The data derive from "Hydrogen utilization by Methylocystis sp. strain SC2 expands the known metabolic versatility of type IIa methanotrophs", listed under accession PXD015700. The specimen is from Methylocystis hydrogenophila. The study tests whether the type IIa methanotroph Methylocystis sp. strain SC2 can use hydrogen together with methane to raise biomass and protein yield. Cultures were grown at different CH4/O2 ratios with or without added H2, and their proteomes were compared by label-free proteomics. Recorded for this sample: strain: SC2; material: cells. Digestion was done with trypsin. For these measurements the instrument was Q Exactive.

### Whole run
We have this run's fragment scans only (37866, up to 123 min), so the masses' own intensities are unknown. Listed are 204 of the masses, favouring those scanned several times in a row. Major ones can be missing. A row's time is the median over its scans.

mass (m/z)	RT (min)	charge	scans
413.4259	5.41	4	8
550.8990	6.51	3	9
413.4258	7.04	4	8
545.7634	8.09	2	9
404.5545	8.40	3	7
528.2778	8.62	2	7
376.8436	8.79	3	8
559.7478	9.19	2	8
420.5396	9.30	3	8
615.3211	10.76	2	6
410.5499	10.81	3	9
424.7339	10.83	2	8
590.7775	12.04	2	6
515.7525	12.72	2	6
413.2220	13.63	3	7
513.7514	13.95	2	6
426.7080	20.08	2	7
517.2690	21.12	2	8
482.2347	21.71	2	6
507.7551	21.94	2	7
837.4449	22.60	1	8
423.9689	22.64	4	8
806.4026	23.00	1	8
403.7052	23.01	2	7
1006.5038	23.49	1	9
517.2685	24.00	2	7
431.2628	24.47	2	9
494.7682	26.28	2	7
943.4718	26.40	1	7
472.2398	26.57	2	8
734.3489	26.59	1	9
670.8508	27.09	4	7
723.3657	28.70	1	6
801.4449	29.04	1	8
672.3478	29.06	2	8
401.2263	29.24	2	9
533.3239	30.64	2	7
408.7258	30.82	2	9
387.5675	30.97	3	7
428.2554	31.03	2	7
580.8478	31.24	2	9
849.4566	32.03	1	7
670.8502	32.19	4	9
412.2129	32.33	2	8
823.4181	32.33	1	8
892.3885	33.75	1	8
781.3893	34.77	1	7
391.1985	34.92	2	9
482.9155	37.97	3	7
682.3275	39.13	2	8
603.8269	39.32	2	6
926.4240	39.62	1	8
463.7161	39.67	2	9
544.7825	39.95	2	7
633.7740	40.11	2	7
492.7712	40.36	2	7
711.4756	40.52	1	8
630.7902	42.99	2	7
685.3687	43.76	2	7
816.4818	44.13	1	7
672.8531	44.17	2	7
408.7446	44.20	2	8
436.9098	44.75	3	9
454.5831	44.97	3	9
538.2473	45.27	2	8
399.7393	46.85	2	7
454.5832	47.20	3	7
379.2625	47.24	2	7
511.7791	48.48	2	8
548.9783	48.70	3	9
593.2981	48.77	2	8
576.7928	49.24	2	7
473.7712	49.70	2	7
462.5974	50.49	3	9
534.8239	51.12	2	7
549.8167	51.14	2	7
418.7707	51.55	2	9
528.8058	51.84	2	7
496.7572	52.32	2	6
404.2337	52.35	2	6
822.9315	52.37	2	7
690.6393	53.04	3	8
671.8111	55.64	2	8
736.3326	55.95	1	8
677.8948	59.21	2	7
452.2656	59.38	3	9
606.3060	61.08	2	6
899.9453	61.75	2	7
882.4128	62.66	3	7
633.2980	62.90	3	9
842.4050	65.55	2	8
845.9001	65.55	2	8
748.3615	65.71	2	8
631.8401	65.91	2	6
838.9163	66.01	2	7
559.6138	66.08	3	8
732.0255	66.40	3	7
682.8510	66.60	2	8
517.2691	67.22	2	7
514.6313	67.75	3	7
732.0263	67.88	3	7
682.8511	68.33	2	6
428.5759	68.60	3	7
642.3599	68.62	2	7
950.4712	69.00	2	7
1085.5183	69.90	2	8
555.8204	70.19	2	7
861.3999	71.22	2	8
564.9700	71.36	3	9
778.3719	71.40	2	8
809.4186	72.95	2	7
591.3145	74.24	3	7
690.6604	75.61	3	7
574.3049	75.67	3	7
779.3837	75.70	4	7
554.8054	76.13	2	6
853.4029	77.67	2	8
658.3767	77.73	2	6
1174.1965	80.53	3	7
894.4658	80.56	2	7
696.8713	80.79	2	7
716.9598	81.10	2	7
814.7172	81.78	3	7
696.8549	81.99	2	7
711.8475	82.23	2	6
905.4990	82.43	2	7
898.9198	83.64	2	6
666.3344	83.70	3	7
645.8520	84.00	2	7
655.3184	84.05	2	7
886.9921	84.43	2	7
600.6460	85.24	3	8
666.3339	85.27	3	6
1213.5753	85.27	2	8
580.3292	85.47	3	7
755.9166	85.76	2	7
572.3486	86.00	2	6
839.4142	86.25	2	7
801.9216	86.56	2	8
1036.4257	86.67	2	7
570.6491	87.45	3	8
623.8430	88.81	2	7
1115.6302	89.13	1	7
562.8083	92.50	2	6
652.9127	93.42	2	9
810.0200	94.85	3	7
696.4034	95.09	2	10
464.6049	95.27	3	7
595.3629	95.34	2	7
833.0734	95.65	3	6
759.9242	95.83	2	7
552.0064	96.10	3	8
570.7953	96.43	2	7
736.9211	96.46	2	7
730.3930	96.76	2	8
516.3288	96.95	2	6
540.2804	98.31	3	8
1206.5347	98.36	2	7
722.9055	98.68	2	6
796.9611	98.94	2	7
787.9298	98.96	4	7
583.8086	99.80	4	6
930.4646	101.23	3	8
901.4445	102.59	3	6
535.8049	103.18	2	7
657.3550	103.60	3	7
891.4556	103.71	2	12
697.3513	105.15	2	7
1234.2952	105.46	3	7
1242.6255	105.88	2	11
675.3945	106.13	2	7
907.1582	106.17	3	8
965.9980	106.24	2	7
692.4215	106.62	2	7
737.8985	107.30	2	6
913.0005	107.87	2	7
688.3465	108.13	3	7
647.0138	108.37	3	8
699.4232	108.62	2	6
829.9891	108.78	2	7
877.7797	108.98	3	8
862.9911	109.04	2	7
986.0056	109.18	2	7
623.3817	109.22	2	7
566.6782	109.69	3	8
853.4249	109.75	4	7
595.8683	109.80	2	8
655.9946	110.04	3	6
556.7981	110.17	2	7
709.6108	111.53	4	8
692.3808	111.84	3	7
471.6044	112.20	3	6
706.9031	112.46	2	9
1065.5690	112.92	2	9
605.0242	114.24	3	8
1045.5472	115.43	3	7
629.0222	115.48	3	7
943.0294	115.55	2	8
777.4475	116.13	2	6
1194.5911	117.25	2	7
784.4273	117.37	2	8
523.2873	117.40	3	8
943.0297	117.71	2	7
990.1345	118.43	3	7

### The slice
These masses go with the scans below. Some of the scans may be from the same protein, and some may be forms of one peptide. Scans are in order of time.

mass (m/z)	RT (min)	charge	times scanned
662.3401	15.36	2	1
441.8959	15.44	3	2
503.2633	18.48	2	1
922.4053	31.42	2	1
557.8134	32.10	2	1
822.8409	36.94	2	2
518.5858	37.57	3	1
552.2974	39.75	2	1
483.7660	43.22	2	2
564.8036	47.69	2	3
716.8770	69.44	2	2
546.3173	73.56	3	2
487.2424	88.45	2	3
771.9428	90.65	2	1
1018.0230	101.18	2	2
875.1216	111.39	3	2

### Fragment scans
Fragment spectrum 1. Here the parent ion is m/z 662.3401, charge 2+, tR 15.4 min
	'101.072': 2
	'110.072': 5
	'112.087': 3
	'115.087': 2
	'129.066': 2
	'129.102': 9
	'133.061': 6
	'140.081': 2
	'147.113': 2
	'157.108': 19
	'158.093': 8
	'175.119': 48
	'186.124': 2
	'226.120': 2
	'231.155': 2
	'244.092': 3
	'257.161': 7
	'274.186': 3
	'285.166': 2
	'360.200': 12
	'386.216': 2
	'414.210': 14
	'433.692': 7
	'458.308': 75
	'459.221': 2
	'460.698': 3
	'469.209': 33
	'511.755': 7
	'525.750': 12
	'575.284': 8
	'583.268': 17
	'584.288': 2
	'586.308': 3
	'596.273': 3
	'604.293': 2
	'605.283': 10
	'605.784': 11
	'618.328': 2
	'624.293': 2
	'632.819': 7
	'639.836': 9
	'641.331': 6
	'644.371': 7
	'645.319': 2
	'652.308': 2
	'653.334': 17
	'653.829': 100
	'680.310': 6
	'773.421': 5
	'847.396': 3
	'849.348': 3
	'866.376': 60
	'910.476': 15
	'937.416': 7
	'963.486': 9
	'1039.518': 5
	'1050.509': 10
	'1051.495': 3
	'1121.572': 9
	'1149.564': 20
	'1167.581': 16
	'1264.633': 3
Best hit: RQEHEADAIVR
Est. probability: 99%
Assignments:
	'101.072': 2 <imm(Q)>
	'110.072': 5 <imm(H)>
	'112.087': 3 <imm(R-NH3)>
	'115.087': 2 <none>
	'129.066': 2 <none>
	'129.102': 9 <none>
	'133.061': 6 <none>
	'140.081': 2 <none>
	'147.113': 2 <none>
	'157.108': 19 <y1-H2O+>
	'158.093': 8 <y1-NH3+>
	'175.119': 48 <y1+>
	'186.124': 2 <none>
	'226.120': 2 <none>
	'231.155': 2 <none>
	'244.092': 3 <none>
	'257.161': 7 <y2-NH3+>
	'274.186': 3 <y2+>
	'285.166': 2 <b2+>
	'360.200': 12 <none>
	'386.216': 2 <a3+>
	'414.210': 14 <b3+>
	'433.692': 7 <b7++>
	'458.308': 75 <y4+>
	'459.221': 2 <none>
	'460.698': 3 <b8-NH3++>
	'469.209': 33 <b8++>
	'511.755': 7 <y9-NH3++>
	'525.750': 12 <b9++>
	'575.284': 8 <b10++>
	'583.268': 17 <none>
	'584.288': 2 <y10++>
	'586.308': 3 <none>
	'596.273': 3 <none>
	'604.293': 2 <none>
	'605.283': 10 <none>
	'605.784': 11 <none>
	'618.328': 2 <none>
	'624.293': 2 <none>
	'632.819': 7 <none>
	'639.836': 9 <none>
	'641.331': 6 <none>
	'644.371': 7 <y6+>
	'645.319': 2 <none>
	'652.308': 2 <none>
	'653.334': 17 <p-H2O++>
	'653.829': 100 <p-NH3++>
	'680.310': 6 <b5+>
	'773.421': 5 <y7+>
	'847.396': 3 <none>
	'849.348': 3 <b7-NH3+>
	'866.376': 60 <b7+>
	'910.476': 15 <y8+>
	'937.416': 7 <b8+>
	'963.486': 9 <none>
	'1039.518': 5 <y9+>
	'1050.509': 10 <b9+>
	'1051.495': 3 <none>
	'1121.572': 9 <a10+>
	'1149.564': 20 <b10+>
	'1167.581': 16 <y10+>
	'1264.633': 3 <none>

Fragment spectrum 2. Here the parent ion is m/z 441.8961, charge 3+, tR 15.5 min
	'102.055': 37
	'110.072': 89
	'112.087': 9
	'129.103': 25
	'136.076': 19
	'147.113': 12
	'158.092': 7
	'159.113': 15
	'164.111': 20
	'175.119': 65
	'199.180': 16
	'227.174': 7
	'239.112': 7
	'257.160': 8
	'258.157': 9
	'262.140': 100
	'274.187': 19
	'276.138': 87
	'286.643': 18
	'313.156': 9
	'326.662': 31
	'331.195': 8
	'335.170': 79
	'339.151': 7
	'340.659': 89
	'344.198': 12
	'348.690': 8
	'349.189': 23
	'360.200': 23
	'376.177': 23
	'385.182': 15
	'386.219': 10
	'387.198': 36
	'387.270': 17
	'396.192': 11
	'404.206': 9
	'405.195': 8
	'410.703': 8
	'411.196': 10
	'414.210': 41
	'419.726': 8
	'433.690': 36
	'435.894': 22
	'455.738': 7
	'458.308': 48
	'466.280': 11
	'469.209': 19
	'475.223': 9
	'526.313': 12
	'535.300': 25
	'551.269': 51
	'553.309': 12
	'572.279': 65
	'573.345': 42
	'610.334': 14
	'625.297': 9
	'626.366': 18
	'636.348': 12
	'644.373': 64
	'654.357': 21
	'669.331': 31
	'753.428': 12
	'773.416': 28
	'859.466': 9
Same neutral mass as scan 1, in a different charge state and at about the same time. The peaks in common include that scan's b3+, b7++, b8++, y1+, y2+, y4+, y6+ and y7+.
Best hit: RQEHEADAIVR
Est. probability: 99%
Assignments:
	'102.055': 37 <imm(E)>
	'110.072': 89 <imm(H)>
	'112.087': 9 <imm(R-NH3)>
	'129.103': 25 <none>
	'136.076': 19 <none>
	'147.113': 12 <none>
	'158.092': 7 <y1-NH3+>
	'159.113': 15 <none>
	'164.111': 20 <none>
	'175.119': 65 <y1+>
	'199.180': 16 <none>
	'227.174': 7 <none>
	'239.112': 7 <none>
	'257.160': 8 <y2-NH3+>
	'258.157': 9 <none>
	'262.140': 100 <none>
	'274.187': 19 <y2+>
	'276.138': 87 <b4++>
	'286.643': 18 <none>
	'313.156': 9 <none>
	'326.662': 31 <none>
	'331.195': 8 <none>
	'335.170': 79 <none>
	'339.151': 7 <none>
	'340.659': 89 <b5++>
	'344.198': 12 <none>
	'348.690': 8 <none>
	'349.189': 23 <none>
	'360.200': 23 <none>
	'376.177': 23 <b6++>
	'385.182': 15 <none>
	'386.219': 10 <none>
	'387.198': 36 <none>
	'387.270': 17 <y3+>
	'396.192': 11 <none>
	'404.206': 9 <none>
	'405.195': 8 <none>
	'410.703': 8 <none>
	'411.196': 10 <none>
	'414.210': 41 <b3+>
	'419.726': 8 <none>
	'433.690': 36 <b7++>
	'435.894': 22 <p-H2O+++>
	'455.738': 7 <y8++>
	'458.308': 48 <y4+>
	'466.280': 11 <none>
	'469.209': 19 <b8++>
	'475.223': 9 <none>
	'526.313': 12 <none>
	'535.300': 25 <none>
	'551.269': 51 <b4+>
	'553.309': 12 <none>
	'572.279': 65 <none>
	'573.345': 42 <none>
	'610.334': 14 <none>
	'625.297': 9 <none>
	'626.366': 18 <y6-H2O+>
	'636.348': 12 <none>
	'644.373': 64 <y6+>
	'654.357': 21 <none>
	'669.331': 31 <none>
	'753.428': 12 <none>
	'773.416': 28 <y7+>
	'859.466': 9 <none>

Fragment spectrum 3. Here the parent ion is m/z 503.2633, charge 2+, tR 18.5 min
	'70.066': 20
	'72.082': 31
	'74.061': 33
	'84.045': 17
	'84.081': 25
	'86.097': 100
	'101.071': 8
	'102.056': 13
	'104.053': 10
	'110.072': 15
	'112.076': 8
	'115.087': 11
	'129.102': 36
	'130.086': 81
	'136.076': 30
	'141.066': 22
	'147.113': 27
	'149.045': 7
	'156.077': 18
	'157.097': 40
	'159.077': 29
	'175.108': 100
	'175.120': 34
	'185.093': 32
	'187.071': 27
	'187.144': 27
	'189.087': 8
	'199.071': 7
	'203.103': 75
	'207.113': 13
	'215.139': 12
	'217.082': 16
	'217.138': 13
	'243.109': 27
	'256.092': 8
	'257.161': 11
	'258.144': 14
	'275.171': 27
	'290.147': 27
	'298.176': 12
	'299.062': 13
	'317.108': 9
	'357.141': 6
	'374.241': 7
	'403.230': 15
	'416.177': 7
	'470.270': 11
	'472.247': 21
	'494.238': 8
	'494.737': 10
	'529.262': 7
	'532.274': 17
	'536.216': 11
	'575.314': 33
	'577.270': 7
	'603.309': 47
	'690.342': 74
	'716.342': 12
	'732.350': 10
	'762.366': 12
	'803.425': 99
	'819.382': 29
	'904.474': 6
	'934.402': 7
Best hit: TTLDSNVQK
Est. probability: 99%
Assignments:
	'70.066': 20 <none>
	'72.082': 31 <imm(V)>
	'74.061': 33 <a1+>
	'84.045': 17 <imm(Q-NH3)>
	'84.081': 25 <imm(K-NH3)>
	'86.097': 100 <imm(L/I)>
	'101.071': 8 <imm(Q)>
	'102.056': 13 <none>
	'104.053': 10 <none>
	'110.072': 15 <none>
	'112.076': 8 <none>
	'115.087': 11 <none>
	'129.102': 36 <y1-H2O+>
	'130.086': 81 <y1-NH3+>
	'136.076': 30 <none>
	'141.066': 22 <none>
	'147.113': 27 <y1+>
	'149.045': 7 <none>
	'156.077': 18 <none>
	'157.097': 40 <none>
	'159.077': 29 <none>
	'175.108': 100 <a2+>
	'175.120': 34 <none>
	'185.093': 32 <b2-H2O+>
	'187.071': 27 <none>
	'187.144': 27 <internal TL-CO>
	'189.087': 8 <none>
	'199.071': 7 <none>
	'203.103': 75 <b2+>
	'207.113': 13 <none>
	'215.139': 12 <internal TL>
	'217.082': 16 <none>
	'217.138': 13 <none>
	'243.109': 27 <none>
	'256.092': 8 <none>
	'257.161': 11 <y2-H2O+>
	'258.144': 14 <y2-NH3+>
	'275.171': 27 <y2+>
	'290.147': 27 <none>
	'298.176': 12 <b3-H2O+>
	'299.062': 13 <none>
	'317.108': 9 <internal DSN>
	'357.141': 6 <none>
	'374.241': 7 <y3+>
	'403.230': 15 <none>
	'416.177': 7 <internal DSNV>
	'470.270': 11 <y4-H2O+>
	'472.247': 21 <none>
	'494.238': 8 <none>
	'494.737': 10 <none>
	'529.262': 7 <none>
	'532.274': 17 <none>
	'536.216': 11 <none>
	'575.314': 33 <y5+>
	'577.270': 7 <none>
	'603.309': 47 <none>
	'690.342': 74 <y6+>
	'716.342': 12 <none>
	'732.350': 10 <none>
	'762.366': 12 <none>
	'803.425': 99 <y7+>
	'819.382': 29 <none>
	'904.474': 6 <y8+>
	'934.402': 7 <none>

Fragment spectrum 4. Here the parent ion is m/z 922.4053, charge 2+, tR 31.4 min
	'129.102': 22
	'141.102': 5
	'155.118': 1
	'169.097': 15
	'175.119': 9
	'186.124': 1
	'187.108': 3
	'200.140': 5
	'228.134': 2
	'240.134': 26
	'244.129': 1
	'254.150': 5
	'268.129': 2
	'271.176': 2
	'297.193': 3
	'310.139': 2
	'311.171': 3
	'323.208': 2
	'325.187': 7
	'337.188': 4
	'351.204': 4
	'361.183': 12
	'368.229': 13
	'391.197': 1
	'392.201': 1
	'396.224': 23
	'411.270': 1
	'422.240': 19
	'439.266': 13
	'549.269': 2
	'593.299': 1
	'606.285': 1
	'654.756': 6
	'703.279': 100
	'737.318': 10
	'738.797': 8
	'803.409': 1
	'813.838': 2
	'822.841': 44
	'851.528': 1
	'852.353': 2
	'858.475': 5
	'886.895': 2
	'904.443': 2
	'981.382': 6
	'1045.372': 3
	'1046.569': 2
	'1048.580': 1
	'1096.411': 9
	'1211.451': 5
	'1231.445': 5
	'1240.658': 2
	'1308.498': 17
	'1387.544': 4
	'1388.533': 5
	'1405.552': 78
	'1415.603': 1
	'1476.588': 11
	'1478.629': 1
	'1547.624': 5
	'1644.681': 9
Best hit: AKPAAPPDDEDNFDADR
Est. probability: 99%
Assignments:
	'129.102': 22 <none>
	'141.102': 5 <internal PA-CO>
	'155.118': 1 <none>
	'169.097': 15 <internal PA>
	'175.119': 9 <y1+>
	'186.124': 1 <none>
	'187.108': 3 <none>
	'200.140': 5 <b2+>
	'228.134': 2 <none>
	'240.134': 26 <internal PAA>
	'244.129': 1 <none>
	'254.150': 5 <none>
	'268.129': 2 <none>
	'271.176': 2 <none>
	'297.193': 3 <b3+>
	'310.139': 2 <internal PPD>
	'311.171': 3 <none>
	'323.208': 2 <none>
	'325.187': 7 <none>
	'337.188': 4 <internal PAAP>
	'351.204': 4 <b4-NH3+>
	'361.183': 12 <y3+>
	'368.229': 13 <b4+>
	'391.197': 1 <none>
	'392.201': 1 <none>
	'396.224': 23 <none>
	'411.270': 1 <a5+>
	'422.240': 19 <b5-NH3+>
	'439.266': 13 <b5+>
	'549.269': 2 <internal PAAPPD>
	'593.299': 1 <none>
	'606.285': 1 <none>
	'654.756': 6 <y11++>
	'703.279': 100 <y12++>
	'737.318': 10 <y6+>
	'738.797': 8 <y13++>
	'803.409': 1 <none>
	'813.838': 2 <y15-H2O++>
	'822.841': 44 <y15++>
	'851.528': 1 <none>
	'852.353': 2 <y7+>
	'858.475': 5 <none>
	'886.895': 2 <y16++>
	'904.443': 2 <none>
	'981.382': 6 <y8+>
	'1045.372': 3 <none>
	'1046.569': 2 <none>
	'1048.580': 1 <none>
	'1096.411': 9 <y9+>
	'1211.451': 5 <y10+>
	'1231.445': 5 <none>
	'1240.658': 2 <none>
	'1308.498': 17 <y11+>
	'1387.544': 4 <y12-H2O+>
	'1388.533': 5 <y12-NH3+>
	'1405.552': 78 <y12+>
	'1415.603': 1 <none>
	'1476.588': 11 <y13+>
	'1478.629': 1 <none>
	'1547.624': 5 <y14+>
	'1644.681': 9 <y15+>

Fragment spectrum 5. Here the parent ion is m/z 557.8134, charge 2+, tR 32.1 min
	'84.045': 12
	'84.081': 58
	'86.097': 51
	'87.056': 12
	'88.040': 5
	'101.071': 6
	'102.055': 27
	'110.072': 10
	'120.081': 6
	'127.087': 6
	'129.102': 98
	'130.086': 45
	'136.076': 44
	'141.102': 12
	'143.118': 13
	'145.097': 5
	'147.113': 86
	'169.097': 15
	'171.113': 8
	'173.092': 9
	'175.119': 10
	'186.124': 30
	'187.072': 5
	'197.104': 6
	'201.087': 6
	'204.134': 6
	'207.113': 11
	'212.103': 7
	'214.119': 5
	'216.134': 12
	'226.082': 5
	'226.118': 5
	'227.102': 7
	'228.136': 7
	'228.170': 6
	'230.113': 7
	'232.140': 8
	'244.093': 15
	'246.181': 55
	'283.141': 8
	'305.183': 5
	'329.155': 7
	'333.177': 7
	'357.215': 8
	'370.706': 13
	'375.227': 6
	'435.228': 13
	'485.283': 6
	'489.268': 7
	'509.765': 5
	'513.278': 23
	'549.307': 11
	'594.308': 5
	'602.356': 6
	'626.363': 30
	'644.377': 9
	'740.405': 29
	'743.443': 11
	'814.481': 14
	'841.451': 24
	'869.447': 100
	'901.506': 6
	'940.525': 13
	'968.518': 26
Best hit: GATAAVNANVVK
Est. probability: 99%
Assignments:
	'84.045': 12 <none>
	'84.081': 58 <imm(K-NH3)>
	'86.097': 51 <none>
	'87.056': 12 <imm(N)>
	'88.040': 5 <none>
	'101.071': 6 <a2+>
	'102.055': 27 <none>
	'110.072': 10 <none>
	'120.081': 6 <none>
	'127.087': 6 <none>
	'129.102': 98 <y1-H2O+>
	'130.086': 45 <y1-NH3+>
	'136.076': 44 <none>
	'141.102': 12 <none>
	'143.118': 13 <none>
	'145.097': 5 <none>
	'147.113': 86 <y1+>
	'169.097': 15 <none>
	'171.113': 8 <none>
	'173.092': 9 <none>
	'175.119': 10 <none>
	'186.124': 30 <none>
	'187.072': 5 <none>
	'197.104': 6 <none>
	'201.087': 6 <none>
	'204.134': 6 <none>
	'207.113': 11 <none>
	'212.103': 7 <b3-H2O+>
	'214.119': 5 <none>
	'216.134': 12 <none>
	'226.082': 5 <none>
	'226.118': 5 <none>
	'227.102': 7 <none>
	'228.136': 7 <none>
	'228.170': 6 <y2-H2O+>
	'230.113': 7 <b3+>
	'232.140': 8 <none>
	'244.093': 15 <none>
	'246.181': 55 <y2+>
	'283.141': 8 <b4-H2O+>
	'305.183': 5 <none>
	'329.155': 7 <none>
	'333.177': 7 <none>
	'357.215': 8 <none>
	'370.706': 13 <none>
	'375.227': 6 <none>
	'435.228': 13 <none>
	'485.283': 6 <none>
	'489.268': 7 <none>
	'509.765': 5 <none>
	'513.278': 23 <none>
	'549.307': 11 <p-NH3++>
	'594.308': 5 <none>
	'602.356': 6 <none>
	'626.363': 30 <none>
	'644.377': 9 <y6+>
	'740.405': 29 <none>
	'743.443': 11 <y7+>
	'814.481': 14 <y8+>
	'841.451': 24 <a10+>
	'869.447': 100 <b10+>
	'901.506': 6 <none>
	'940.525': 13 <a11+>
	'968.518': 26 <b11+>

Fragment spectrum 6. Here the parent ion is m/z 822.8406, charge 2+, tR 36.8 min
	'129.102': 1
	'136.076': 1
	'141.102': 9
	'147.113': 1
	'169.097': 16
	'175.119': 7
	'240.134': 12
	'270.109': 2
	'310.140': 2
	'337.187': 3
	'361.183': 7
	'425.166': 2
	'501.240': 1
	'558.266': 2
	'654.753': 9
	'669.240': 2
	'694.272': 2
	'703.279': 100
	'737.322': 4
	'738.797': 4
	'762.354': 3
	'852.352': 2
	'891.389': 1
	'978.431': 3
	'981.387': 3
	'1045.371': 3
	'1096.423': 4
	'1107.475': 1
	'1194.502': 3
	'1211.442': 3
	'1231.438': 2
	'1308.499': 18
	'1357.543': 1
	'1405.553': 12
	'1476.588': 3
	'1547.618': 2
Compared with scan 4, the neutral mass is about 199.13 Da lighter. Shared peaks include scan 4's y10+, y11+, y11++, y12+, y12++, y13+, y13++ and y14+. Moved by the same mass: that scan's b4+ to 169.097 (b2+ here), b5+ to 240.134 (b3+ here).
Best hit: PAAPPDDEDNFDADR
Est. probability: 99%
Assignments:
	'129.102': 1 <none>
	'136.076': 1 <none>
	'141.102': 9 <a2+>
	'147.113': 1 <none>
	'169.097': 16 <b2+>
	'175.119': 7 <y1+>
	'240.134': 12 <b3+>
	'270.109': 2 <none>
	'310.140': 2 <internal PPD>
	'337.187': 3 <b4+>
	'361.183': 7 <y3+>
	'425.166': 2 <internal PPDD>
	'501.240': 1 <none>
	'558.266': 2 <none>
	'654.753': 9 <y11++>
	'669.240': 2 <internal PPDDED>
	'694.272': 2 <y12-H2O++>
	'703.279': 100 <y12++>
	'737.322': 4 <y6+>
	'738.797': 4 <y13++>
	'762.354': 3 <none>
	'852.352': 2 <y7+>
	'891.389': 1 <none>
	'978.431': 3 <none>
	'981.387': 3 <y8+>
	'1045.371': 3 <none>
	'1096.423': 4 <y9+>
	'1107.475': 1 <none>
	'1194.502': 3 <none>
	'1211.442': 3 <y10+>
	'1231.438': 2 <none>
	'1308.499': 18 <y11+>
	'1357.543': 1 <none>
	'1405.553': 12 <y12+>
	'1476.588': 3 <y13+>
	'1547.618': 2 <y14+>

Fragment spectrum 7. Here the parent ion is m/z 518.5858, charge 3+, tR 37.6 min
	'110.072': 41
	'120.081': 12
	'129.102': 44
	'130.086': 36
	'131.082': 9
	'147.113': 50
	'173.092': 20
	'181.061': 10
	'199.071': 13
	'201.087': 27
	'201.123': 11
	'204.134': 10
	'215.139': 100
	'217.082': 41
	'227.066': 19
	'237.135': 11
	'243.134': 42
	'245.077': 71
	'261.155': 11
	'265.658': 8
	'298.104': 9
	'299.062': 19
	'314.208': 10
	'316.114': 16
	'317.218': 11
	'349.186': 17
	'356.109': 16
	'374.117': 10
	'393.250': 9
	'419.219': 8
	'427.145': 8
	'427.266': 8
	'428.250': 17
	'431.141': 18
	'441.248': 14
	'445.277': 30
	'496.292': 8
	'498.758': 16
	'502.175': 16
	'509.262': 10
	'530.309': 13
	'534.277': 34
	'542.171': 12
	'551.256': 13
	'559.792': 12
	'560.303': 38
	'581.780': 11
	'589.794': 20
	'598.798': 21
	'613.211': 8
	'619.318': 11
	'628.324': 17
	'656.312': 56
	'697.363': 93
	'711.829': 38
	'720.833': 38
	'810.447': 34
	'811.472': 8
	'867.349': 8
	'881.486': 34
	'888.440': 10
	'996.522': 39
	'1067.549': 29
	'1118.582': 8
Best hit: IEDEADAIHDQGLK
Est. probability: 85%
Next best: IEDEADALHDQGLK (15%)
These differ only by I and L, which have the same mass.
Assignments (first sequence):
	'110.072': 41 <imm(H)>
	'120.081': 12 <none>
	'129.102': 44 <y1-H2O+>
	'130.086': 36 <y1-NH3+>
	'131.082': 9 <none>
	'147.113': 50 <y1+>
	'173.092': 20 <internal EA-CO>
	'181.061': 10 <none>
	'199.071': 13 <none>
	'201.087': 27 <internal EA>
	'201.123': 11 <none>
	'204.134': 10 <none>
	'215.139': 100 <a2+>
	'217.082': 41 <internal ED-CO>
	'227.066': 19 <internal ED-H2O>
	'237.135': 11 <none>
	'243.134': 42 <b2+>
	'245.077': 71 <internal ED>
	'261.155': 11 <none>
	'265.658': 8 <none>
	'298.104': 9 <internal DEA-H2O>
	'299.062': 19 <none>
	'314.208': 10 <none>
	'316.114': 16 <internal DEA>
	'317.218': 11 <y3+>
	'349.186': 17 <y6++>
	'356.109': 16 <internal EDE-H2O>
	'374.117': 10 <internal EDE>
	'393.250': 9 <none>
	'419.219': 8 <none>
	'427.145': 8 <none>
	'427.266': 8 <y4-H2O+>
	'428.250': 17 <y4-NH3+>
	'431.141': 18 <internal DEAD>
	'441.248': 14 <y8++>
	'445.277': 30 <y4+>
	'496.292': 8 <none>
	'498.758': 16 <y9++>
	'502.175': 16 <none>
	'509.262': 10 <none>
	'530.309': 13 <none>
	'534.277': 34 <y10++>
	'542.171': 12 <none>
	'551.256': 13 <none>
	'559.792': 12 <none>
	'560.303': 38 <y5+>
	'581.780': 11 <none>
	'589.794': 20 <y11-H2O++>
	'598.798': 21 <y11++>
	'613.211': 8 <none>
	'619.318': 11 <none>
	'628.324': 17 <none>
	'656.312': 56 <y12++>
	'697.363': 93 <y6+>
	'711.829': 38 <y13-H2O++>
	'720.833': 38 <y13++>
	'810.447': 34 <y7+>
	'811.472': 8 <none>
	'867.349': 8 <none>
	'881.486': 34 <y8+>
	'888.440': 10 <none>
	'996.522': 39 <none>
	'1067.549': 29 <y10+>
	'1118.582': 8 <none>

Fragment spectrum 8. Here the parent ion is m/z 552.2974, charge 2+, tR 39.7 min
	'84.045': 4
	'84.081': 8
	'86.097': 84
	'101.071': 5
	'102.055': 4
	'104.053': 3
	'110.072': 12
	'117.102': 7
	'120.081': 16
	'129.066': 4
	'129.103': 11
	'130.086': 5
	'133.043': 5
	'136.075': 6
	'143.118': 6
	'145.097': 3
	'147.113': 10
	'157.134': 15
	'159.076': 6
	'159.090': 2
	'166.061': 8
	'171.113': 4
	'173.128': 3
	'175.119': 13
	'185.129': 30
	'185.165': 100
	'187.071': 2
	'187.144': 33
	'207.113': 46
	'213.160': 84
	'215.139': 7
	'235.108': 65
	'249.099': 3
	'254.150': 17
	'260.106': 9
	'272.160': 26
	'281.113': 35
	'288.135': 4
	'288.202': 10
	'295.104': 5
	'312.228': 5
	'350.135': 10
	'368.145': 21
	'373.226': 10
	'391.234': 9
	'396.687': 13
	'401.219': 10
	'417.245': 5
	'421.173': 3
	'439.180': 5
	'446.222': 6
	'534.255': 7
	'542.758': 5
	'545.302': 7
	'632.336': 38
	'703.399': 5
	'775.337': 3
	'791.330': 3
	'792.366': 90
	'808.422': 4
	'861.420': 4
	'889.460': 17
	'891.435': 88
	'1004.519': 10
Best hit: VLVC(cam)SQEIR
Est. probability: 99%
Assignments:
	'84.045': 4 <imm(E-H2O)>
	'84.081': 8 <none>
	'86.097': 84 <imm(L/I)>
	'101.071': 5 <imm(Q)>
	'102.055': 4 <imm(E)>
	'104.053': 3 <none>
	'110.072': 12 <none>
	'117.102': 7 <none>
	'120.081': 16 <none>
	'129.066': 4 <none>
	'129.103': 11 <none>
	'130.086': 5 <none>
	'133.043': 5 <imm(C(cam))>
	'136.075': 6 <none>
	'143.118': 6 <none>
	'145.097': 3 <none>
	'147.113': 10 <none>
	'157.134': 15 <none>
	'159.076': 6 <none>
	'159.090': 2 <none>
	'166.061': 8 <none>
	'171.113': 4 <none>
	'173.128': 3 <none>
	'175.119': 13 <y1+>
	'185.129': 30 <none>
	'185.165': 100 <a2+>
	'187.071': 2 <none>
	'187.144': 33 <none>
	'207.113': 46 <none>
	'213.160': 84 <b2+>
	'215.139': 7 <none>
	'235.108': 65 <none>
	'249.099': 3 <none>
	'254.150': 17 <none>
	'260.106': 9 <internal VC(cam)>
	'272.160': 26 <none>
	'281.113': 35 <none>
	'288.135': 4 <none>
	'288.202': 10 <y2+>
	'295.104': 5 <none>
	'312.228': 5 <b3+>
	'350.135': 10 <none>
	'368.145': 21 <none>
	'373.226': 10 <none>
	'391.234': 9 <none>
	'396.687': 13 <y6++>
	'401.219': 10 <none>
	'417.245': 5 <y3+>
	'421.173': 3 <none>
	'439.180': 5 <none>
	'446.222': 6 <y7++>
	'534.255': 7 <none>
	'542.758': 5 <none>
	'545.302': 7 <y4+>
	'632.336': 38 <y5+>
	'703.399': 5 <none>
	'775.337': 3 <y6-NH3+>
	'791.330': 3 <none>
	'792.366': 90 <y6+>
	'808.422': 4 <none>
	'861.420': 4 <none>
	'889.460': 17 <none>
	'891.435': 88 <y7+>
	'1004.519': 10 <y8+>

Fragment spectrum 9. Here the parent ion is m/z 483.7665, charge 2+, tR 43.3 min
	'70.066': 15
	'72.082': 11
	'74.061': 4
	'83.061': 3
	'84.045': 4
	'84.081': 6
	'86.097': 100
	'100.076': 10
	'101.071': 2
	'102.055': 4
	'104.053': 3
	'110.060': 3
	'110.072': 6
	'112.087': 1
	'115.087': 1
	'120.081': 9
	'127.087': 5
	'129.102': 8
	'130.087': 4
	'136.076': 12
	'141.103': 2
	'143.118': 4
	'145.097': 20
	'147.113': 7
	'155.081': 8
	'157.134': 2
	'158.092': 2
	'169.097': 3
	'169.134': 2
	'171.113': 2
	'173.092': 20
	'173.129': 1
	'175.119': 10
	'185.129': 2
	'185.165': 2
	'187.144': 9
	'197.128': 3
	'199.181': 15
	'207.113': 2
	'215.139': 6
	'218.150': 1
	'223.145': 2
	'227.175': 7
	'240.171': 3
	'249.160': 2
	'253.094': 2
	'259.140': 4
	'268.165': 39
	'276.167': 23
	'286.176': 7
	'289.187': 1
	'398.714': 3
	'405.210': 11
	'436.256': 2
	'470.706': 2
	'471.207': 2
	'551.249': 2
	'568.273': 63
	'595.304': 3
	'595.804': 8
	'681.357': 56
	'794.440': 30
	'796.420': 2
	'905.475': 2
Best hit: ATLLYETR
Est. probability: 99%
Assignments:
	'70.066': 15 <none>
	'72.082': 11 <none>
	'74.061': 4 <imm(T)>
	'83.061': 3 <none>
	'84.045': 4 <imm(E-H2O)>
	'84.081': 6 <none>
	'86.097': 100 <imm(L/I)>
	'100.076': 10 <none>
	'101.071': 2 <none>
	'102.055': 4 <imm(E)>
	'104.053': 3 <none>
	'110.060': 3 <none>
	'110.072': 6 <none>
	'112.087': 1 <imm(R-NH3)>
	'115.087': 1 <none>
	'120.081': 9 <none>
	'127.087': 5 <none>
	'129.102': 8 <none>
	'130.087': 4 <none>
	'136.076': 12 <imm(Y)>
	'141.103': 2 <none>
	'143.118': 4 <none>
	'145.097': 20 <a2+>
	'147.113': 7 <none>
	'155.081': 8 <b2-H2O+>
	'157.134': 2 <none>
	'158.092': 2 <y1-NH3+>
	'169.097': 3 <none>
	'169.134': 2 <none>
	'171.113': 2 <none>
	'173.092': 20 <b2+>
	'173.129': 1 <none>
	'175.119': 10 <y1+>
	'185.129': 2 <none>
	'185.165': 2 <none>
	'187.144': 9 <internal TL-CO>
	'197.128': 3 <internal TL-H2O>
	'199.181': 15 <internal LL-CO>
	'207.113': 2 <none>
	'215.139': 6 <internal TL>
	'218.150': 1 <none>
	'223.145': 2 <none>
	'227.175': 7 <internal LL>
	'240.171': 3 <none>
	'249.160': 2 <none>
	'253.094': 2 <none>
	'259.140': 4 <y2-NH3+>
	'268.165': 39 <b3-H2O+>
	'276.167': 23 <y2+>
	'286.176': 7 <b3+>
	'289.187': 1 <none>
	'398.714': 3 <none>
	'405.210': 11 <y3+>
	'436.256': 2 <none>
	'470.706': 2 <none>
	'471.207': 2 <none>
	'551.249': 2 <y4-NH3+>
	'568.273': 63 <y4+>
	'595.304': 3 <none>
	'595.804': 8 <none>
	'681.357': 56 <y5+>
	'794.440': 30 <y6+>
	'796.420': 2 <none>
	'905.475': 2 <none>

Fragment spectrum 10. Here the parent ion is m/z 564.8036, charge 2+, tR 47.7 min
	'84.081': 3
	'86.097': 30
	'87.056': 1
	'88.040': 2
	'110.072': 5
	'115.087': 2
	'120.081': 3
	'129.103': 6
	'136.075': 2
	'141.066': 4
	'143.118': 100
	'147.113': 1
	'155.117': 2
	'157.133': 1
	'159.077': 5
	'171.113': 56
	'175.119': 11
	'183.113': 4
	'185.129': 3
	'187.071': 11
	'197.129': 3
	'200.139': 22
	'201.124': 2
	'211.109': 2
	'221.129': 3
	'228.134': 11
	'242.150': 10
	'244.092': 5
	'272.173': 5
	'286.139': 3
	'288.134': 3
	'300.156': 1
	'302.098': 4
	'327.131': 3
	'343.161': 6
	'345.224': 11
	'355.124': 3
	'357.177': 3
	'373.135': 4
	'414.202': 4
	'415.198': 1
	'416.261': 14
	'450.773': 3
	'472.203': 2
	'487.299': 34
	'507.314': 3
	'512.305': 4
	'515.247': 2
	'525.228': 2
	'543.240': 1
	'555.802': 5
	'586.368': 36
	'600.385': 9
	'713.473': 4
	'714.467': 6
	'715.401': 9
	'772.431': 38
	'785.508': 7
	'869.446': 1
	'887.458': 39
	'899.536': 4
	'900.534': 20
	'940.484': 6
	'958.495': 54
Best hit: GIADGEVAAGIR
Est. probability: 99%
Assignments:
	'84.081': 3 <none>
	'86.097': 30 <imm(L/I)>
	'87.056': 1 <none>
	'88.040': 2 <imm(D)>
	'110.072': 5 <none>
	'115.087': 2 <none>
	'120.081': 3 <none>
	'129.103': 6 <none>
	'136.075': 2 <none>
	'141.066': 4 <none>
	'143.118': 100 <a2+>
	'147.113': 1 <none>
	'155.117': 2 <none>
	'157.133': 1 <internal IA-CO>
	'159.077': 5 <internal AD-CO>
	'171.113': 56 <b2+>
	'175.119': 11 <y1+>
	'183.113': 4 <none>
	'185.129': 3 <internal IA>
	'187.071': 11 <internal AD>
	'197.129': 3 <none>
	'200.139': 22 <none>
	'201.124': 2 <none>
	'211.109': 2 <none>
	'221.129': 3 <none>
	'228.134': 11 <none>
	'242.150': 10 <b3+>
	'244.092': 5 <internal ADG>
	'272.173': 5 <none>
	'286.139': 3 <internal GEV>
	'288.134': 3 <none>
	'300.156': 1 <internal IAD>
	'302.098': 4 <internal DGE>
	'327.131': 3 <none>
	'343.161': 6 <none>
	'345.224': 11 <y3+>
	'355.124': 3 <none>
	'357.177': 3 <b4+>
	'373.135': 4 <internal ADGE>
	'414.202': 4 <b5+>
	'415.198': 1 <none>
	'416.261': 14 <y4+>
	'450.773': 3 <none>
	'472.203': 2 <none>
	'487.299': 34 <y5+>
	'507.314': 3 <none>
	'512.305': 4 <none>
	'515.247': 2 <a6+>
	'525.228': 2 <b6-H2O+>
	'543.240': 1 <b6+>
	'555.802': 5 <p-H2O++>
	'586.368': 36 <y6+>
	'600.385': 9 <none>
	'713.473': 4 <none>
	'714.467': 6 <none>
	'715.401': 9 <none>
	'772.431': 38 <y8+>
	'785.508': 7 <none>
	'869.446': 1 <y9-H2O+>
	'887.458': 39 <y9+>
	'899.536': 4 <none>
	'900.534': 20 <none>
	'940.484': 6 <y10-H2O+>
	'958.495': 54 <y10+>

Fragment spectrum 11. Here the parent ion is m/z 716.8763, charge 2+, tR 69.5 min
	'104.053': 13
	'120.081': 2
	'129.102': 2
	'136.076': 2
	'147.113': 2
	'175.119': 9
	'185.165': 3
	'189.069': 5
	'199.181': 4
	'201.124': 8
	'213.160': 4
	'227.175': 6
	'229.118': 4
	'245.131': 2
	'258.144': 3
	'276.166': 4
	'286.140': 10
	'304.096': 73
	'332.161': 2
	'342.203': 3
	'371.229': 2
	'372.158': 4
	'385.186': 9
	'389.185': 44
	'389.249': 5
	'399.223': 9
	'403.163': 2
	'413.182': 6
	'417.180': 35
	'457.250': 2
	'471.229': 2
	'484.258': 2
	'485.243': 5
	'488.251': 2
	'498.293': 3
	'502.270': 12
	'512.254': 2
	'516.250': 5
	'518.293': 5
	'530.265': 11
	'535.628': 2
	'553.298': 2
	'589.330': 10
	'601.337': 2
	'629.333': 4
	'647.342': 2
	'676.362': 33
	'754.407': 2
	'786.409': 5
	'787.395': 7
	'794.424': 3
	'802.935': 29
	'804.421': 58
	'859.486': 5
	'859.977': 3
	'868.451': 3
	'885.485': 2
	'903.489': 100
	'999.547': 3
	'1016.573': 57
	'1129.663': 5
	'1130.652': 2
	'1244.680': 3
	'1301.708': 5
Best hit: MGDIIVQSAELTR
Est. probability: 99%
Assignments:
	'104.053': 13 <imm(M)>
	'120.081': 2 <none>
	'129.102': 2 <none>
	'136.076': 2 <none>
	'147.113': 2 <none>
	'175.119': 9 <y1+>
	'185.165': 3 <internal IV-CO>
	'189.069': 5 <b2+>
	'199.181': 4 <internal II-CO>
	'201.124': 8 <internal DI-CO>
	'213.160': 4 <internal IV>
	'227.175': 6 <internal II>
	'229.118': 4 <internal DI>
	'245.131': 2 <none>
	'258.144': 3 <none>
	'276.166': 4 <y2+>
	'286.140': 10 <internal GDI>
	'304.096': 73 <b3+>
	'332.161': 2 <none>
	'342.203': 3 <internal DII>
	'371.229': 2 <none>
	'372.158': 4 <none>
	'385.186': 9 <none>
	'389.185': 44 <a4+>
	'389.249': 5 <y3+>
	'399.223': 9 <internal GDII>
	'403.163': 2 <none>
	'413.182': 6 <none>
	'417.180': 35 <b4+>
	'457.250': 2 <none>
	'471.229': 2 <none>
	'484.258': 2 <none>
	'485.243': 5 <none>
	'488.251': 2 <none>
	'498.293': 3 <none>
	'502.270': 12 <a5+>
	'512.254': 2 <b5-H2O+>
	'516.250': 5 <none>
	'518.293': 5 <y4+>
	'530.265': 11 <b5+>
	'535.628': 2 <none>
	'553.298': 2 <none>
	'589.330': 10 <y5+>
	'601.337': 2 <a6+>
	'629.333': 4 <b6+>
	'647.342': 2 <none>
	'676.362': 33 <y6+>
	'754.407': 2 <none>
	'786.409': 5 <y7-H2O+>
	'787.395': 7 <y7-NH3+>
	'794.424': 3 <none>
	'802.935': 29 <none>
	'804.421': 58 <y7+>
	'859.486': 5 <none>
	'859.977': 3 <none>
	'868.451': 3 <none>
	'885.485': 2 <y8-H2O+>
	'903.489': 100 <y8+>
	'999.547': 3 <y9-NH3+>
	'1016.573': 57 <y9+>
	'1129.663': 5 <y10+>
	'1130.652': 2 <none>
	'1244.680': 3 <y11+>
	'1301.708': 5 <y12+>

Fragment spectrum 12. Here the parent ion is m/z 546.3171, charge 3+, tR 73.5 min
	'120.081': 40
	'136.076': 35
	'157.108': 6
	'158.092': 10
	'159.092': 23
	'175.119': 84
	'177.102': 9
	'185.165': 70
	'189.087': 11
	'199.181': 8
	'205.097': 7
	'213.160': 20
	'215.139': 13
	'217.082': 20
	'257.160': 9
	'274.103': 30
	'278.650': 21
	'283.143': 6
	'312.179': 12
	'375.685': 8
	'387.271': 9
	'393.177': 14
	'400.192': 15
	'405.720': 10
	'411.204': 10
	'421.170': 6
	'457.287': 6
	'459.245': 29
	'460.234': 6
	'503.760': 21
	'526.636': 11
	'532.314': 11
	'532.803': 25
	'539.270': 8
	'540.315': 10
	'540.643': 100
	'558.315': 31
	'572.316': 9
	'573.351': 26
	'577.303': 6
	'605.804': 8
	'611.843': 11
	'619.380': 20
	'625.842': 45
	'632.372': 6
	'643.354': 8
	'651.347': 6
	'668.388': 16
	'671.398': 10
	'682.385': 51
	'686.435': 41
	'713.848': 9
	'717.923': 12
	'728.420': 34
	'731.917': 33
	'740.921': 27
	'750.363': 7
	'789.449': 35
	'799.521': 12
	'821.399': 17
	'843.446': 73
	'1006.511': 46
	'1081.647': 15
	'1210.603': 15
Best hit: RQDRPNAILWLVR
Est. probability: 99%
Assignments:
	'120.081': 40 <none>
	'136.076': 35 <none>
	'157.108': 6 <y1-H2O+>
	'158.092': 10 <y1-NH3+>
	'159.092': 23 <imm(W)>
	'175.119': 84 <y1+>
	'177.102': 9 <none>
	'185.165': 70 <none>
	'189.087': 11 <none>
	'199.181': 8 <none>
	'205.097': 7 <none>
	'213.160': 20 <none>
	'215.139': 13 <none>
	'217.082': 20 <none>
	'257.160': 9 <y2-NH3+>
	'274.103': 30 <none>
	'278.650': 21 <b4++>
	'283.143': 6 <internal PNA>
	'312.179': 12 <none>
	'375.685': 8 <b6-NH3++>
	'387.271': 9 <y3+>
	'393.177': 14 <none>
	'400.192': 15 <b3+>
	'405.720': 10 <none>
	'411.204': 10 <b7-NH3++>
	'421.170': 6 <none>
	'457.287': 6 <none>
	'459.245': 29 <none>
	'460.234': 6 <none>
	'503.760': 21 <none>
	'526.636': 11 <none>
	'532.314': 11 <none>
	'532.803': 25 <b9++>
	'539.270': 8 <b4-NH3+>
	'540.315': 10 <p-H2O+++>
	'540.643': 100 <p-NH3+++>
	'558.315': 31 <none>
	'572.316': 9 <none>
	'573.351': 26 <y4+>
	'577.303': 6 <none>
	'605.804': 8 <none>
	'611.843': 11 <none>
	'619.380': 20 <y10++>
	'625.842': 45 <b10++>
	'632.372': 6 <none>
	'643.354': 8 <none>
	'651.347': 6 <none>
	'668.388': 16 <y11-NH3++>
	'671.398': 10 <none>
	'682.385': 51 <b11++>
	'686.435': 41 <y5+>
	'713.848': 9 <none>
	'717.923': 12 <none>
	'728.420': 34 <none>
	'731.917': 33 <b12++>
	'740.921': 27 <y12++>
	'750.363': 7 <b6-NH3+>
	'789.449': 35 <none>
	'799.521': 12 <y6+>
	'821.399': 17 <b7-NH3+>
	'843.446': 73 <none>
	'1006.511': 46 <none>
	'1081.647': 15 <y9+>
	'1210.603': 15 <none>
Likely co-fragmented peptide: LVSEGFYDGIVFHR/3 at m/z 546.95, with b2+ at 213.160 | y2+ at 312.179 | y3+ at 459.245 | y4+ at 558.315 | y5+ at 671.398 | y6+ at 728.420 | y7+ at 843.446 | y8+ at 1006.511 | y10+ at 1210.603

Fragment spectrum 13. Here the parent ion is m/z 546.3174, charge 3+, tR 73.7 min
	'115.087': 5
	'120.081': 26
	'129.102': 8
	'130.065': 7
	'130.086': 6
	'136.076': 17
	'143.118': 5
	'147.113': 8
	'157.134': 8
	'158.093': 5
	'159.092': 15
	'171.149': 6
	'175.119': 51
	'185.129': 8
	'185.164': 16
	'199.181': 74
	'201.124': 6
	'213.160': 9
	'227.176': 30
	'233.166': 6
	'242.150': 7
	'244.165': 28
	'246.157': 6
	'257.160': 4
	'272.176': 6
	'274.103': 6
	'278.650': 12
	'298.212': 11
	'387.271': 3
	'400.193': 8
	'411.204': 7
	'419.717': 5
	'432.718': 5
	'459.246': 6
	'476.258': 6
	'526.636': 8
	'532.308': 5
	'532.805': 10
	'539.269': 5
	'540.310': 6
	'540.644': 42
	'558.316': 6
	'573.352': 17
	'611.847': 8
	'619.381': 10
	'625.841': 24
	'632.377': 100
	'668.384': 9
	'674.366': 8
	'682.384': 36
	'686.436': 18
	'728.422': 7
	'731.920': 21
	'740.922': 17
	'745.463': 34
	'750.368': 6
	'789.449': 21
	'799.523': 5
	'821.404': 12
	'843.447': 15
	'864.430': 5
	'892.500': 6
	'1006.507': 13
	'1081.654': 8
Same precursor as scan 12 and at about the same time. The peaks in common include that scan's y1+, y3+, y4+, y5+, y6+, y9+, y10++ and y12++.
Best hit: RQDRPNAILWLVR
Est. probability: 99%
Assignments:
	'115.087': 5 <none>
	'120.081': 26 <none>
	'129.102': 8 <none>
	'130.065': 7 <none>
	'130.086': 6 <none>
	'136.076': 17 <none>
	'143.118': 5 <none>
	'147.113': 8 <none>
	'157.134': 8 <none>
	'158.093': 5 <y1-NH3+>
	'159.092': 15 <imm(W)>
	'171.149': 6 <none>
	'175.119': 51 <y1+>
	'185.129': 8 <none>
	'185.164': 16 <none>
	'199.181': 74 <none>
	'201.124': 6 <none>
	'213.160': 9 <none>
	'227.176': 30 <none>
	'233.166': 6 <none>
	'242.150': 7 <none>
	'244.165': 28 <none>
	'246.157': 6 <none>
	'257.160': 4 <y2-NH3+>
	'272.176': 6 <none>
	'274.103': 6 <none>
	'278.650': 12 <b4++>
	'298.212': 11 <internal AIL>
	'387.271': 3 <y3+>
	'400.193': 8 <b3+>
	'411.204': 7 <b7-NH3++>
	'419.717': 5 <b7++>
	'432.718': 5 <none>
	'459.246': 6 <none>
	'476.258': 6 <b8++>
	'526.636': 8 <none>
	'532.308': 5 <none>
	'532.805': 10 <b9++>
	'539.269': 5 <b4-NH3+>
	'540.310': 6 <p-H2O+++>
	'540.644': 42 <p-NH3+++>
	'558.316': 6 <none>
	'573.352': 17 <y4+>
	'611.847': 8 <none>
	'619.381': 10 <y10++>
	'625.841': 24 <b10++>
	'632.377': 100 <none>
	'668.384': 9 <y11-NH3++>
	'674.366': 8 <none>
	'682.384': 36 <b11++>
	'686.436': 18 <y5+>
	'728.422': 7 <none>
	'731.920': 21 <b12++>
	'740.922': 17 <y12++>
	'745.463': 34 <none>
	'750.368': 6 <b6-NH3+>
	'789.449': 21 <none>
	'799.523': 5 <y6+>
	'821.404': 12 <b7-NH3+>
	'843.447': 15 <none>
	'864.430': 5 <none>
	'892.500': 6 <none>
	'1006.507': 13 <none>
	'1081.654': 8 <y9+>
Likely co-fragmented peptide: LVSEGFYDGIVFHR/3 at m/z 546.95, with b2+ at 213.160 | y3+ at 459.246 | y4+ at 558.316 | y6+ at 728.422 | y7+ at 843.447 | y8+ at 1006.507

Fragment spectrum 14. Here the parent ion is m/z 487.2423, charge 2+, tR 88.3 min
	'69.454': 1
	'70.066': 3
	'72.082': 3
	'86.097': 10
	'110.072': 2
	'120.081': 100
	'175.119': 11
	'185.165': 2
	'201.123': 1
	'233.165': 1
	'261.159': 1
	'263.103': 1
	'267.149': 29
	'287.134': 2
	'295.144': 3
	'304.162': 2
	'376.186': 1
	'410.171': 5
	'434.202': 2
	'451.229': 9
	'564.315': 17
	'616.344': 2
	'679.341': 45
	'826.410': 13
Best hit: FFDLFER
Est. probability: 99%
Assignments:
	'69.454': 1 <none>
	'70.066': 3 <none>
	'72.082': 3 <none>
	'86.097': 10 <imm(L/I)>
	'110.072': 2 <none>
	'120.081': 100 <imm(F)>
	'175.119': 11 <y1+>
	'185.165': 2 <none>
	'201.123': 1 <none>
	'233.165': 1 <internal LF-CO>
	'261.159': 1 <internal LF>
	'263.103': 1 <internal FD>
	'267.149': 29 <a2+>
	'287.134': 2 <y2-NH3+>
	'295.144': 3 <b2+>
	'304.162': 2 <y2+>
	'376.186': 1 <internal FDL>
	'410.171': 5 <b3+>
	'434.202': 2 <y3-NH3+>
	'451.229': 9 <y3+>
	'564.315': 17 <y4+>
	'616.344': 2 <none>
	'679.341': 45 <y5+>
	'826.410': 13 <y6+>

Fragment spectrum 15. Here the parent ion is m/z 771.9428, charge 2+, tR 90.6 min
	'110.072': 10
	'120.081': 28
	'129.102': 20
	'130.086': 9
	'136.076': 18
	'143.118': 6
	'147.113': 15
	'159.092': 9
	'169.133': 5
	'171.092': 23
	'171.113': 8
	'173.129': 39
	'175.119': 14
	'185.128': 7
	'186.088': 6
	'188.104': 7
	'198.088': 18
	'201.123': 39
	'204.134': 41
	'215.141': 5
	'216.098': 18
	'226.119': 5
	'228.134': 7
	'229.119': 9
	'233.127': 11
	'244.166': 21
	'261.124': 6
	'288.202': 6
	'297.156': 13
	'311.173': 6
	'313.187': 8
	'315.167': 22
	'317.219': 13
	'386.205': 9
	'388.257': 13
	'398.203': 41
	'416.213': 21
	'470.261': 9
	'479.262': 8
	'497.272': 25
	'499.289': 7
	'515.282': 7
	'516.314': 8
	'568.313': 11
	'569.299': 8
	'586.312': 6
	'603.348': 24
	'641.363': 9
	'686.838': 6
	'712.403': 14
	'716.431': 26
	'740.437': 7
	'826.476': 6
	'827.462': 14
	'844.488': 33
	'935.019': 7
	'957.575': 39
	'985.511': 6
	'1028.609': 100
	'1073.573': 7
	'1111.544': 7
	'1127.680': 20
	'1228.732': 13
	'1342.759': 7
Best hit: SLNTVAIQLSQAIGK
Est. probability: 99%
Assignments:
	'110.072': 10 <none>
	'120.081': 28 <none>
	'129.102': 20 <y1-H2O+>
	'130.086': 9 <y1-NH3+>
	'136.076': 18 <none>
	'143.118': 6 <internal VA-CO>
	'147.113': 15 <y1+>
	'159.092': 9 <none>
	'169.133': 5 <none>
	'171.092': 23 <none>
	'171.113': 8 <internal VA>
	'173.129': 39 <a2+>
	'175.119': 14 <none>
	'185.128': 7 <internal AI>
	'186.088': 6 <none>
	'188.104': 7 <internal NT-CO>
	'198.088': 18 <internal NT-H2O>
	'201.123': 39 <b2+>
	'204.134': 41 <y2+>
	'215.141': 5 <none>
	'216.098': 18 <internal NT>
	'226.119': 5 <none>
	'228.134': 7 <internal LN>
	'229.119': 9 <none>
	'233.127': 11 <none>
	'244.166': 21 <none>
	'261.124': 6 <none>
	'288.202': 6 <none>
	'297.156': 13 <b3-H2O+>
	'311.173': 6 <none>
	'313.187': 8 <internal AIQ>
	'315.167': 22 <b3+>
	'317.219': 13 <y3+>
	'386.205': 9 <internal NTVA>
	'388.257': 13 <y4+>
	'398.203': 41 <b4-H2O+>
	'416.213': 21 <b4+>
	'470.261': 9 <none>
	'479.262': 8 <none>
	'497.272': 25 <b5-H2O+>
	'499.289': 7 <y5-NH3+>
	'515.282': 7 <b5+>
	'516.314': 8 <y5+>
	'568.313': 11 <b6-H2O+>
	'569.299': 8 <b6-NH3+>
	'586.312': 6 <none>
	'603.348': 24 <y6+>
	'641.363': 9 <none>
	'686.838': 6 <none>
	'712.403': 14 <none>
	'716.431': 26 <y7+>
	'740.437': 7 <none>
	'826.476': 6 <y8-H2O+>
	'827.462': 14 <b8+>
	'844.488': 33 <y8+>
	'935.019': 7 <none>
	'957.575': 39 <y9+>
	'985.511': 6 <none>
	'1028.609': 100 <y10+>
	'1073.573': 7 <none>
	'1111.544': 7 <none>
	'1127.680': 20 <y11+>
	'1228.732': 13 <y12+>
	'1342.759': 7 <y13+>

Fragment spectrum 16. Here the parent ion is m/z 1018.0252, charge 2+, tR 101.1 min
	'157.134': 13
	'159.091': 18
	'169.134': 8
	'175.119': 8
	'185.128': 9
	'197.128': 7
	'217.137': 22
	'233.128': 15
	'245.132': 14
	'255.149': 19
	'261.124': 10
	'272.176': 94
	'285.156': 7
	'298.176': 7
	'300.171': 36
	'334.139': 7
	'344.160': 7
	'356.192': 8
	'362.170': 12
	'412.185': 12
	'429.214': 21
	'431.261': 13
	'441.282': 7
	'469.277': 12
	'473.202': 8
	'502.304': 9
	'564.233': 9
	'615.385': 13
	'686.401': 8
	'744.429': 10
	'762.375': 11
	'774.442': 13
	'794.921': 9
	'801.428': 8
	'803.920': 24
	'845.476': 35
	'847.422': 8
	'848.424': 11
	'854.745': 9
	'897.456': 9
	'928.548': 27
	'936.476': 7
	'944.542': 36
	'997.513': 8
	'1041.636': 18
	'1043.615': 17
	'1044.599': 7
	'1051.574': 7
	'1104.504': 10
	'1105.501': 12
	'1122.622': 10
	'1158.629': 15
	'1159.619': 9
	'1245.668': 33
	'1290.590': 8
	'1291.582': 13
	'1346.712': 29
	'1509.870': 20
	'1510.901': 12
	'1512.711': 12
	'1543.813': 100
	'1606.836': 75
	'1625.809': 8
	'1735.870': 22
Best hit: WIEPYTSDVVTELAGAGVK
Est. probability: 99%
Assignments:
	'157.134': 13 <internal LA-CO>
	'159.091': 18 <imm(W)>
	'169.134': 8 <none>
	'175.119': 8 <none>
	'185.128': 9 <internal LA>
	'197.128': 7 <none>
	'217.137': 22 <none>
	'233.128': 15 <internal PY-CO>
	'245.132': 14 <none>
	'255.149': 19 <none>
	'261.124': 10 <internal PY>
	'272.176': 94 <a2+>
	'285.156': 7 <internal GAGV>
	'298.176': 7 <none>
	'300.171': 36 <b2+>
	'334.139': 7 <none>
	'344.160': 7 <internal PYT-H2O>
	'356.192': 8 <none>
	'362.170': 12 <internal PYT>
	'412.185': 12 <none>
	'429.214': 21 <b3+>
	'431.261': 13 <y5+>
	'441.282': 7 <none>
	'469.277': 12 <none>
	'473.202': 8 <none>
	'502.304': 9 <y6+>
	'564.233': 9 <internal PYTSD>
	'615.385': 13 <y7+>
	'686.401': 8 <none>
	'744.429': 10 <y8+>
	'762.375': 11 <none>
	'774.442': 13 <none>
	'794.921': 9 <y16-H2O++>
	'801.428': 8 <none>
	'803.920': 24 <y16++>
	'845.476': 35 <y9+>
	'847.422': 8 <none>
	'848.424': 11 <none>
	'854.745': 9 <none>
	'897.456': 9 <none>
	'928.548': 27 <none>
	'936.476': 7 <none>
	'944.542': 36 <y10+>
	'997.513': 8 <none>
	'1041.636': 18 <none>
	'1043.615': 17 <y11+>
	'1044.599': 7 <none>
	'1051.574': 7 <none>
	'1104.504': 10 <none>
	'1105.501': 12 <none>
	'1122.622': 10 <none>
	'1158.629': 15 <y12+>
	'1159.619': 9 <none>
	'1245.668': 33 <y13+>
	'1290.590': 8 <none>
	'1291.582': 13 <none>
	'1346.712': 29 <y14+>
	'1509.870': 20 <none>
	'1510.901': 12 <none>
	'1512.711': 12 <none>
	'1543.813': 100 <none>
	'1606.836': 75 <y16+>
	'1625.809': 8 <none>
	'1735.870': 22 <y17+>

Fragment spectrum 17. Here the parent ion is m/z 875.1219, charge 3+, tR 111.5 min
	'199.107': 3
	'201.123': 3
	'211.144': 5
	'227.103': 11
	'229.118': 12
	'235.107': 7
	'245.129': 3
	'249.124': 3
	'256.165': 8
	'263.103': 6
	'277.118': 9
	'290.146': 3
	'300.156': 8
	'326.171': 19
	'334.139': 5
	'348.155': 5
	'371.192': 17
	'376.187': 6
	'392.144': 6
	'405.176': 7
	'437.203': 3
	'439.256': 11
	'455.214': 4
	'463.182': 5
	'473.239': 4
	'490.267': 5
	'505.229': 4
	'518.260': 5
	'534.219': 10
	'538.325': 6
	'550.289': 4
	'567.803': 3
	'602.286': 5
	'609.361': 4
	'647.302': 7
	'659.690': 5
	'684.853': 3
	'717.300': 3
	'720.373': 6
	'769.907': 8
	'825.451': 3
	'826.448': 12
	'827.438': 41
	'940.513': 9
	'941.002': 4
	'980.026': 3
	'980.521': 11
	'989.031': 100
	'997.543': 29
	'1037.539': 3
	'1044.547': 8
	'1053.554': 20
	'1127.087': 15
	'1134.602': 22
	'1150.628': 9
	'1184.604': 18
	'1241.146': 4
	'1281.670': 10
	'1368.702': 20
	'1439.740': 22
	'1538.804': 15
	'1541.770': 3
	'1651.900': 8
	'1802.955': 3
Best hit: AALDFEPEVIVASFHGLPQAQIDR
Est. probability: 99%
Assignments:
	'199.107': 3 <internal EP-CO>
	'201.123': 3 <internal LD-CO>
	'211.144': 5 <internal LP>
	'227.103': 11 <internal EP>
	'229.118': 12 <internal LD>
	'235.107': 7 <internal SF>
	'245.129': 3 <none>
	'249.124': 3 <internal FE-CO>
	'256.165': 8 <b3+>
	'263.103': 6 <internal DF>
	'277.118': 9 <internal FE>
	'290.146': 3 <y2+>
	'300.156': 8 <internal ALD>
	'326.171': 19 <internal PEV>
	'334.139': 5 <none>
	'348.155': 5 <none>
	'371.192': 17 <b4+>
	'376.187': 6 <internal LDF>
	'392.144': 6 <internal DFE>
	'405.176': 7 <none>
	'437.203': 3 <none>
	'439.256': 11 <internal PEVI>
	'455.214': 4 <internal EPEV>
	'463.182': 5 <none>
	'473.239': 4 <none>
	'490.267': 5 <y9-H2O++>
	'505.229': 4 <internal LDFE>
	'518.260': 5 <b5+>
	'534.219': 10 <none>
	'538.325': 6 <internal PEVIV>
	'550.289': 4 <none>
	'567.803': 3 <y10++>
	'602.286': 5 <none>
	'609.361': 4 <internal PEVIVA>
	'647.302': 7 <b6+>
	'659.690': 5 <none>
	'684.853': 3 <y12++>
	'717.300': 3 <none>
	'720.373': 6 <y13++>
	'769.907': 8 <y14++>
	'825.451': 3 <none>
	'826.448': 12 <y15++>
	'827.438': 41 <y7+>
	'940.513': 9 <y8+>
	'941.002': 4 <none>
	'980.026': 3 <y18-H2O++>
	'980.521': 11 <y9-NH3+>
	'989.031': 100 <y18++>
	'997.543': 29 <y9+>
	'1037.539': 3 <none>
	'1044.547': 8 <y19-H2O++>
	'1053.554': 20 <y19++>
	'1127.087': 15 <y20++>
	'1134.602': 22 <y10+>
	'1150.628': 9 <none>
	'1184.604': 18 <none>
	'1241.146': 4 <y22++>
	'1281.670': 10 <y11+>
	'1368.702': 20 <y12+>
	'1439.740': 22 <y13+>
	'1538.804': 15 <y14+>
	'1541.770': 3 <none>
	'1651.900': 8 <y15+>
	'1802.955': 3 <none>

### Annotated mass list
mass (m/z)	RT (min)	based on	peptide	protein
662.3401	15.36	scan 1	RQEHEADAIVR	DUF47 domain-containing protein (A0A3G8M4D1)
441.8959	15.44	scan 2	RQEHEADAIVR	DUF47 domain-containing protein (A0A3G8M4D1)
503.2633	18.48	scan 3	TTLDSNVQK	PBP1A family penicillin-binding protein (A0A3G8M1D8)
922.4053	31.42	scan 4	AKPAAPPDDEDNFDADR	DUF1013 domain-containing protein (A0A3G8M515)
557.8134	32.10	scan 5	GATAAVNANVVK	PBP1A family penicillin-binding protein (A0A3G8M1D8)
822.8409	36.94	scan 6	PAAPPDDEDNFDADR	DUF1013 domain-containing protein (A0A3G8M515)
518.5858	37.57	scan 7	IEDEADAIHDQGLK	DUF47 domain-containing protein (A0A3G8M4D1)
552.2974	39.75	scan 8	VLVC(cam)SQEIR	DUF47 domain-containing protein (A0A3G8M4D1)
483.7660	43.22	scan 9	ATLLYETR	DUF47 domain-containing protein (A0A3G8M4D1)
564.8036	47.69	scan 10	GIADGEVAAGIR	DUF1013 domain-containing protein (A0A3G8M515)
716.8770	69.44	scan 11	MGDIIVQSAELTR	DUF47 domain-containing protein (A0A3G8M4D1)
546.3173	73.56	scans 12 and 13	RQDRPNAILWLVR	DUF1013 domain-containing protein (A0A3G8M515)
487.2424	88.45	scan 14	FFDLFER	DUF47 domain-containing protein (A0A3G8M4D1)
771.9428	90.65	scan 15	SLNTVAIQLSQAIGK	PBP1A family penicillin-binding protein (A0A3G8M1D8)
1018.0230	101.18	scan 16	WIEPYTSDVVTELAGAGVK	hemH
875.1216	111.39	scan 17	AALDFEPEVIVASFHGLPQAQIDR	hemH

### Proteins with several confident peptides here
- Scans 1, 2, 7, 8, 9, 11 and 14: 6 peptides of DUF47 domain-containing protein (EHO51_07020, A0A3G8M4D1, Methylocystis rosea). These scans cover residues 15-21, 43-62, 101-108, 117-129 and 155-168 of its 214 residues.
- Scans 3, 5 and 15: 3 peptides of PBP1A family penicillin-binding protein (EHO51_01370, A0A3G8M1D8, Methylocystis rosea). These scans cover residues 342-350, 463-477 and 668-679 of its 744 residues.
- Scans 4, 6, 10, 12 and 13: 4 peptides of DUF1013 domain-containing protein (EHO51_08670, A0A3G8M515, Methylocystis rosea). These scans cover residues 39-50, 102-114 and 210-226 of its 238 residues.
- Scans 16 and 17: 2 peptides of Ferrochelatase (hemH, A0ABX6EKG7, Methylocystis rosea). These scans cover residues 191-214 and 253-271 of its 335 residues.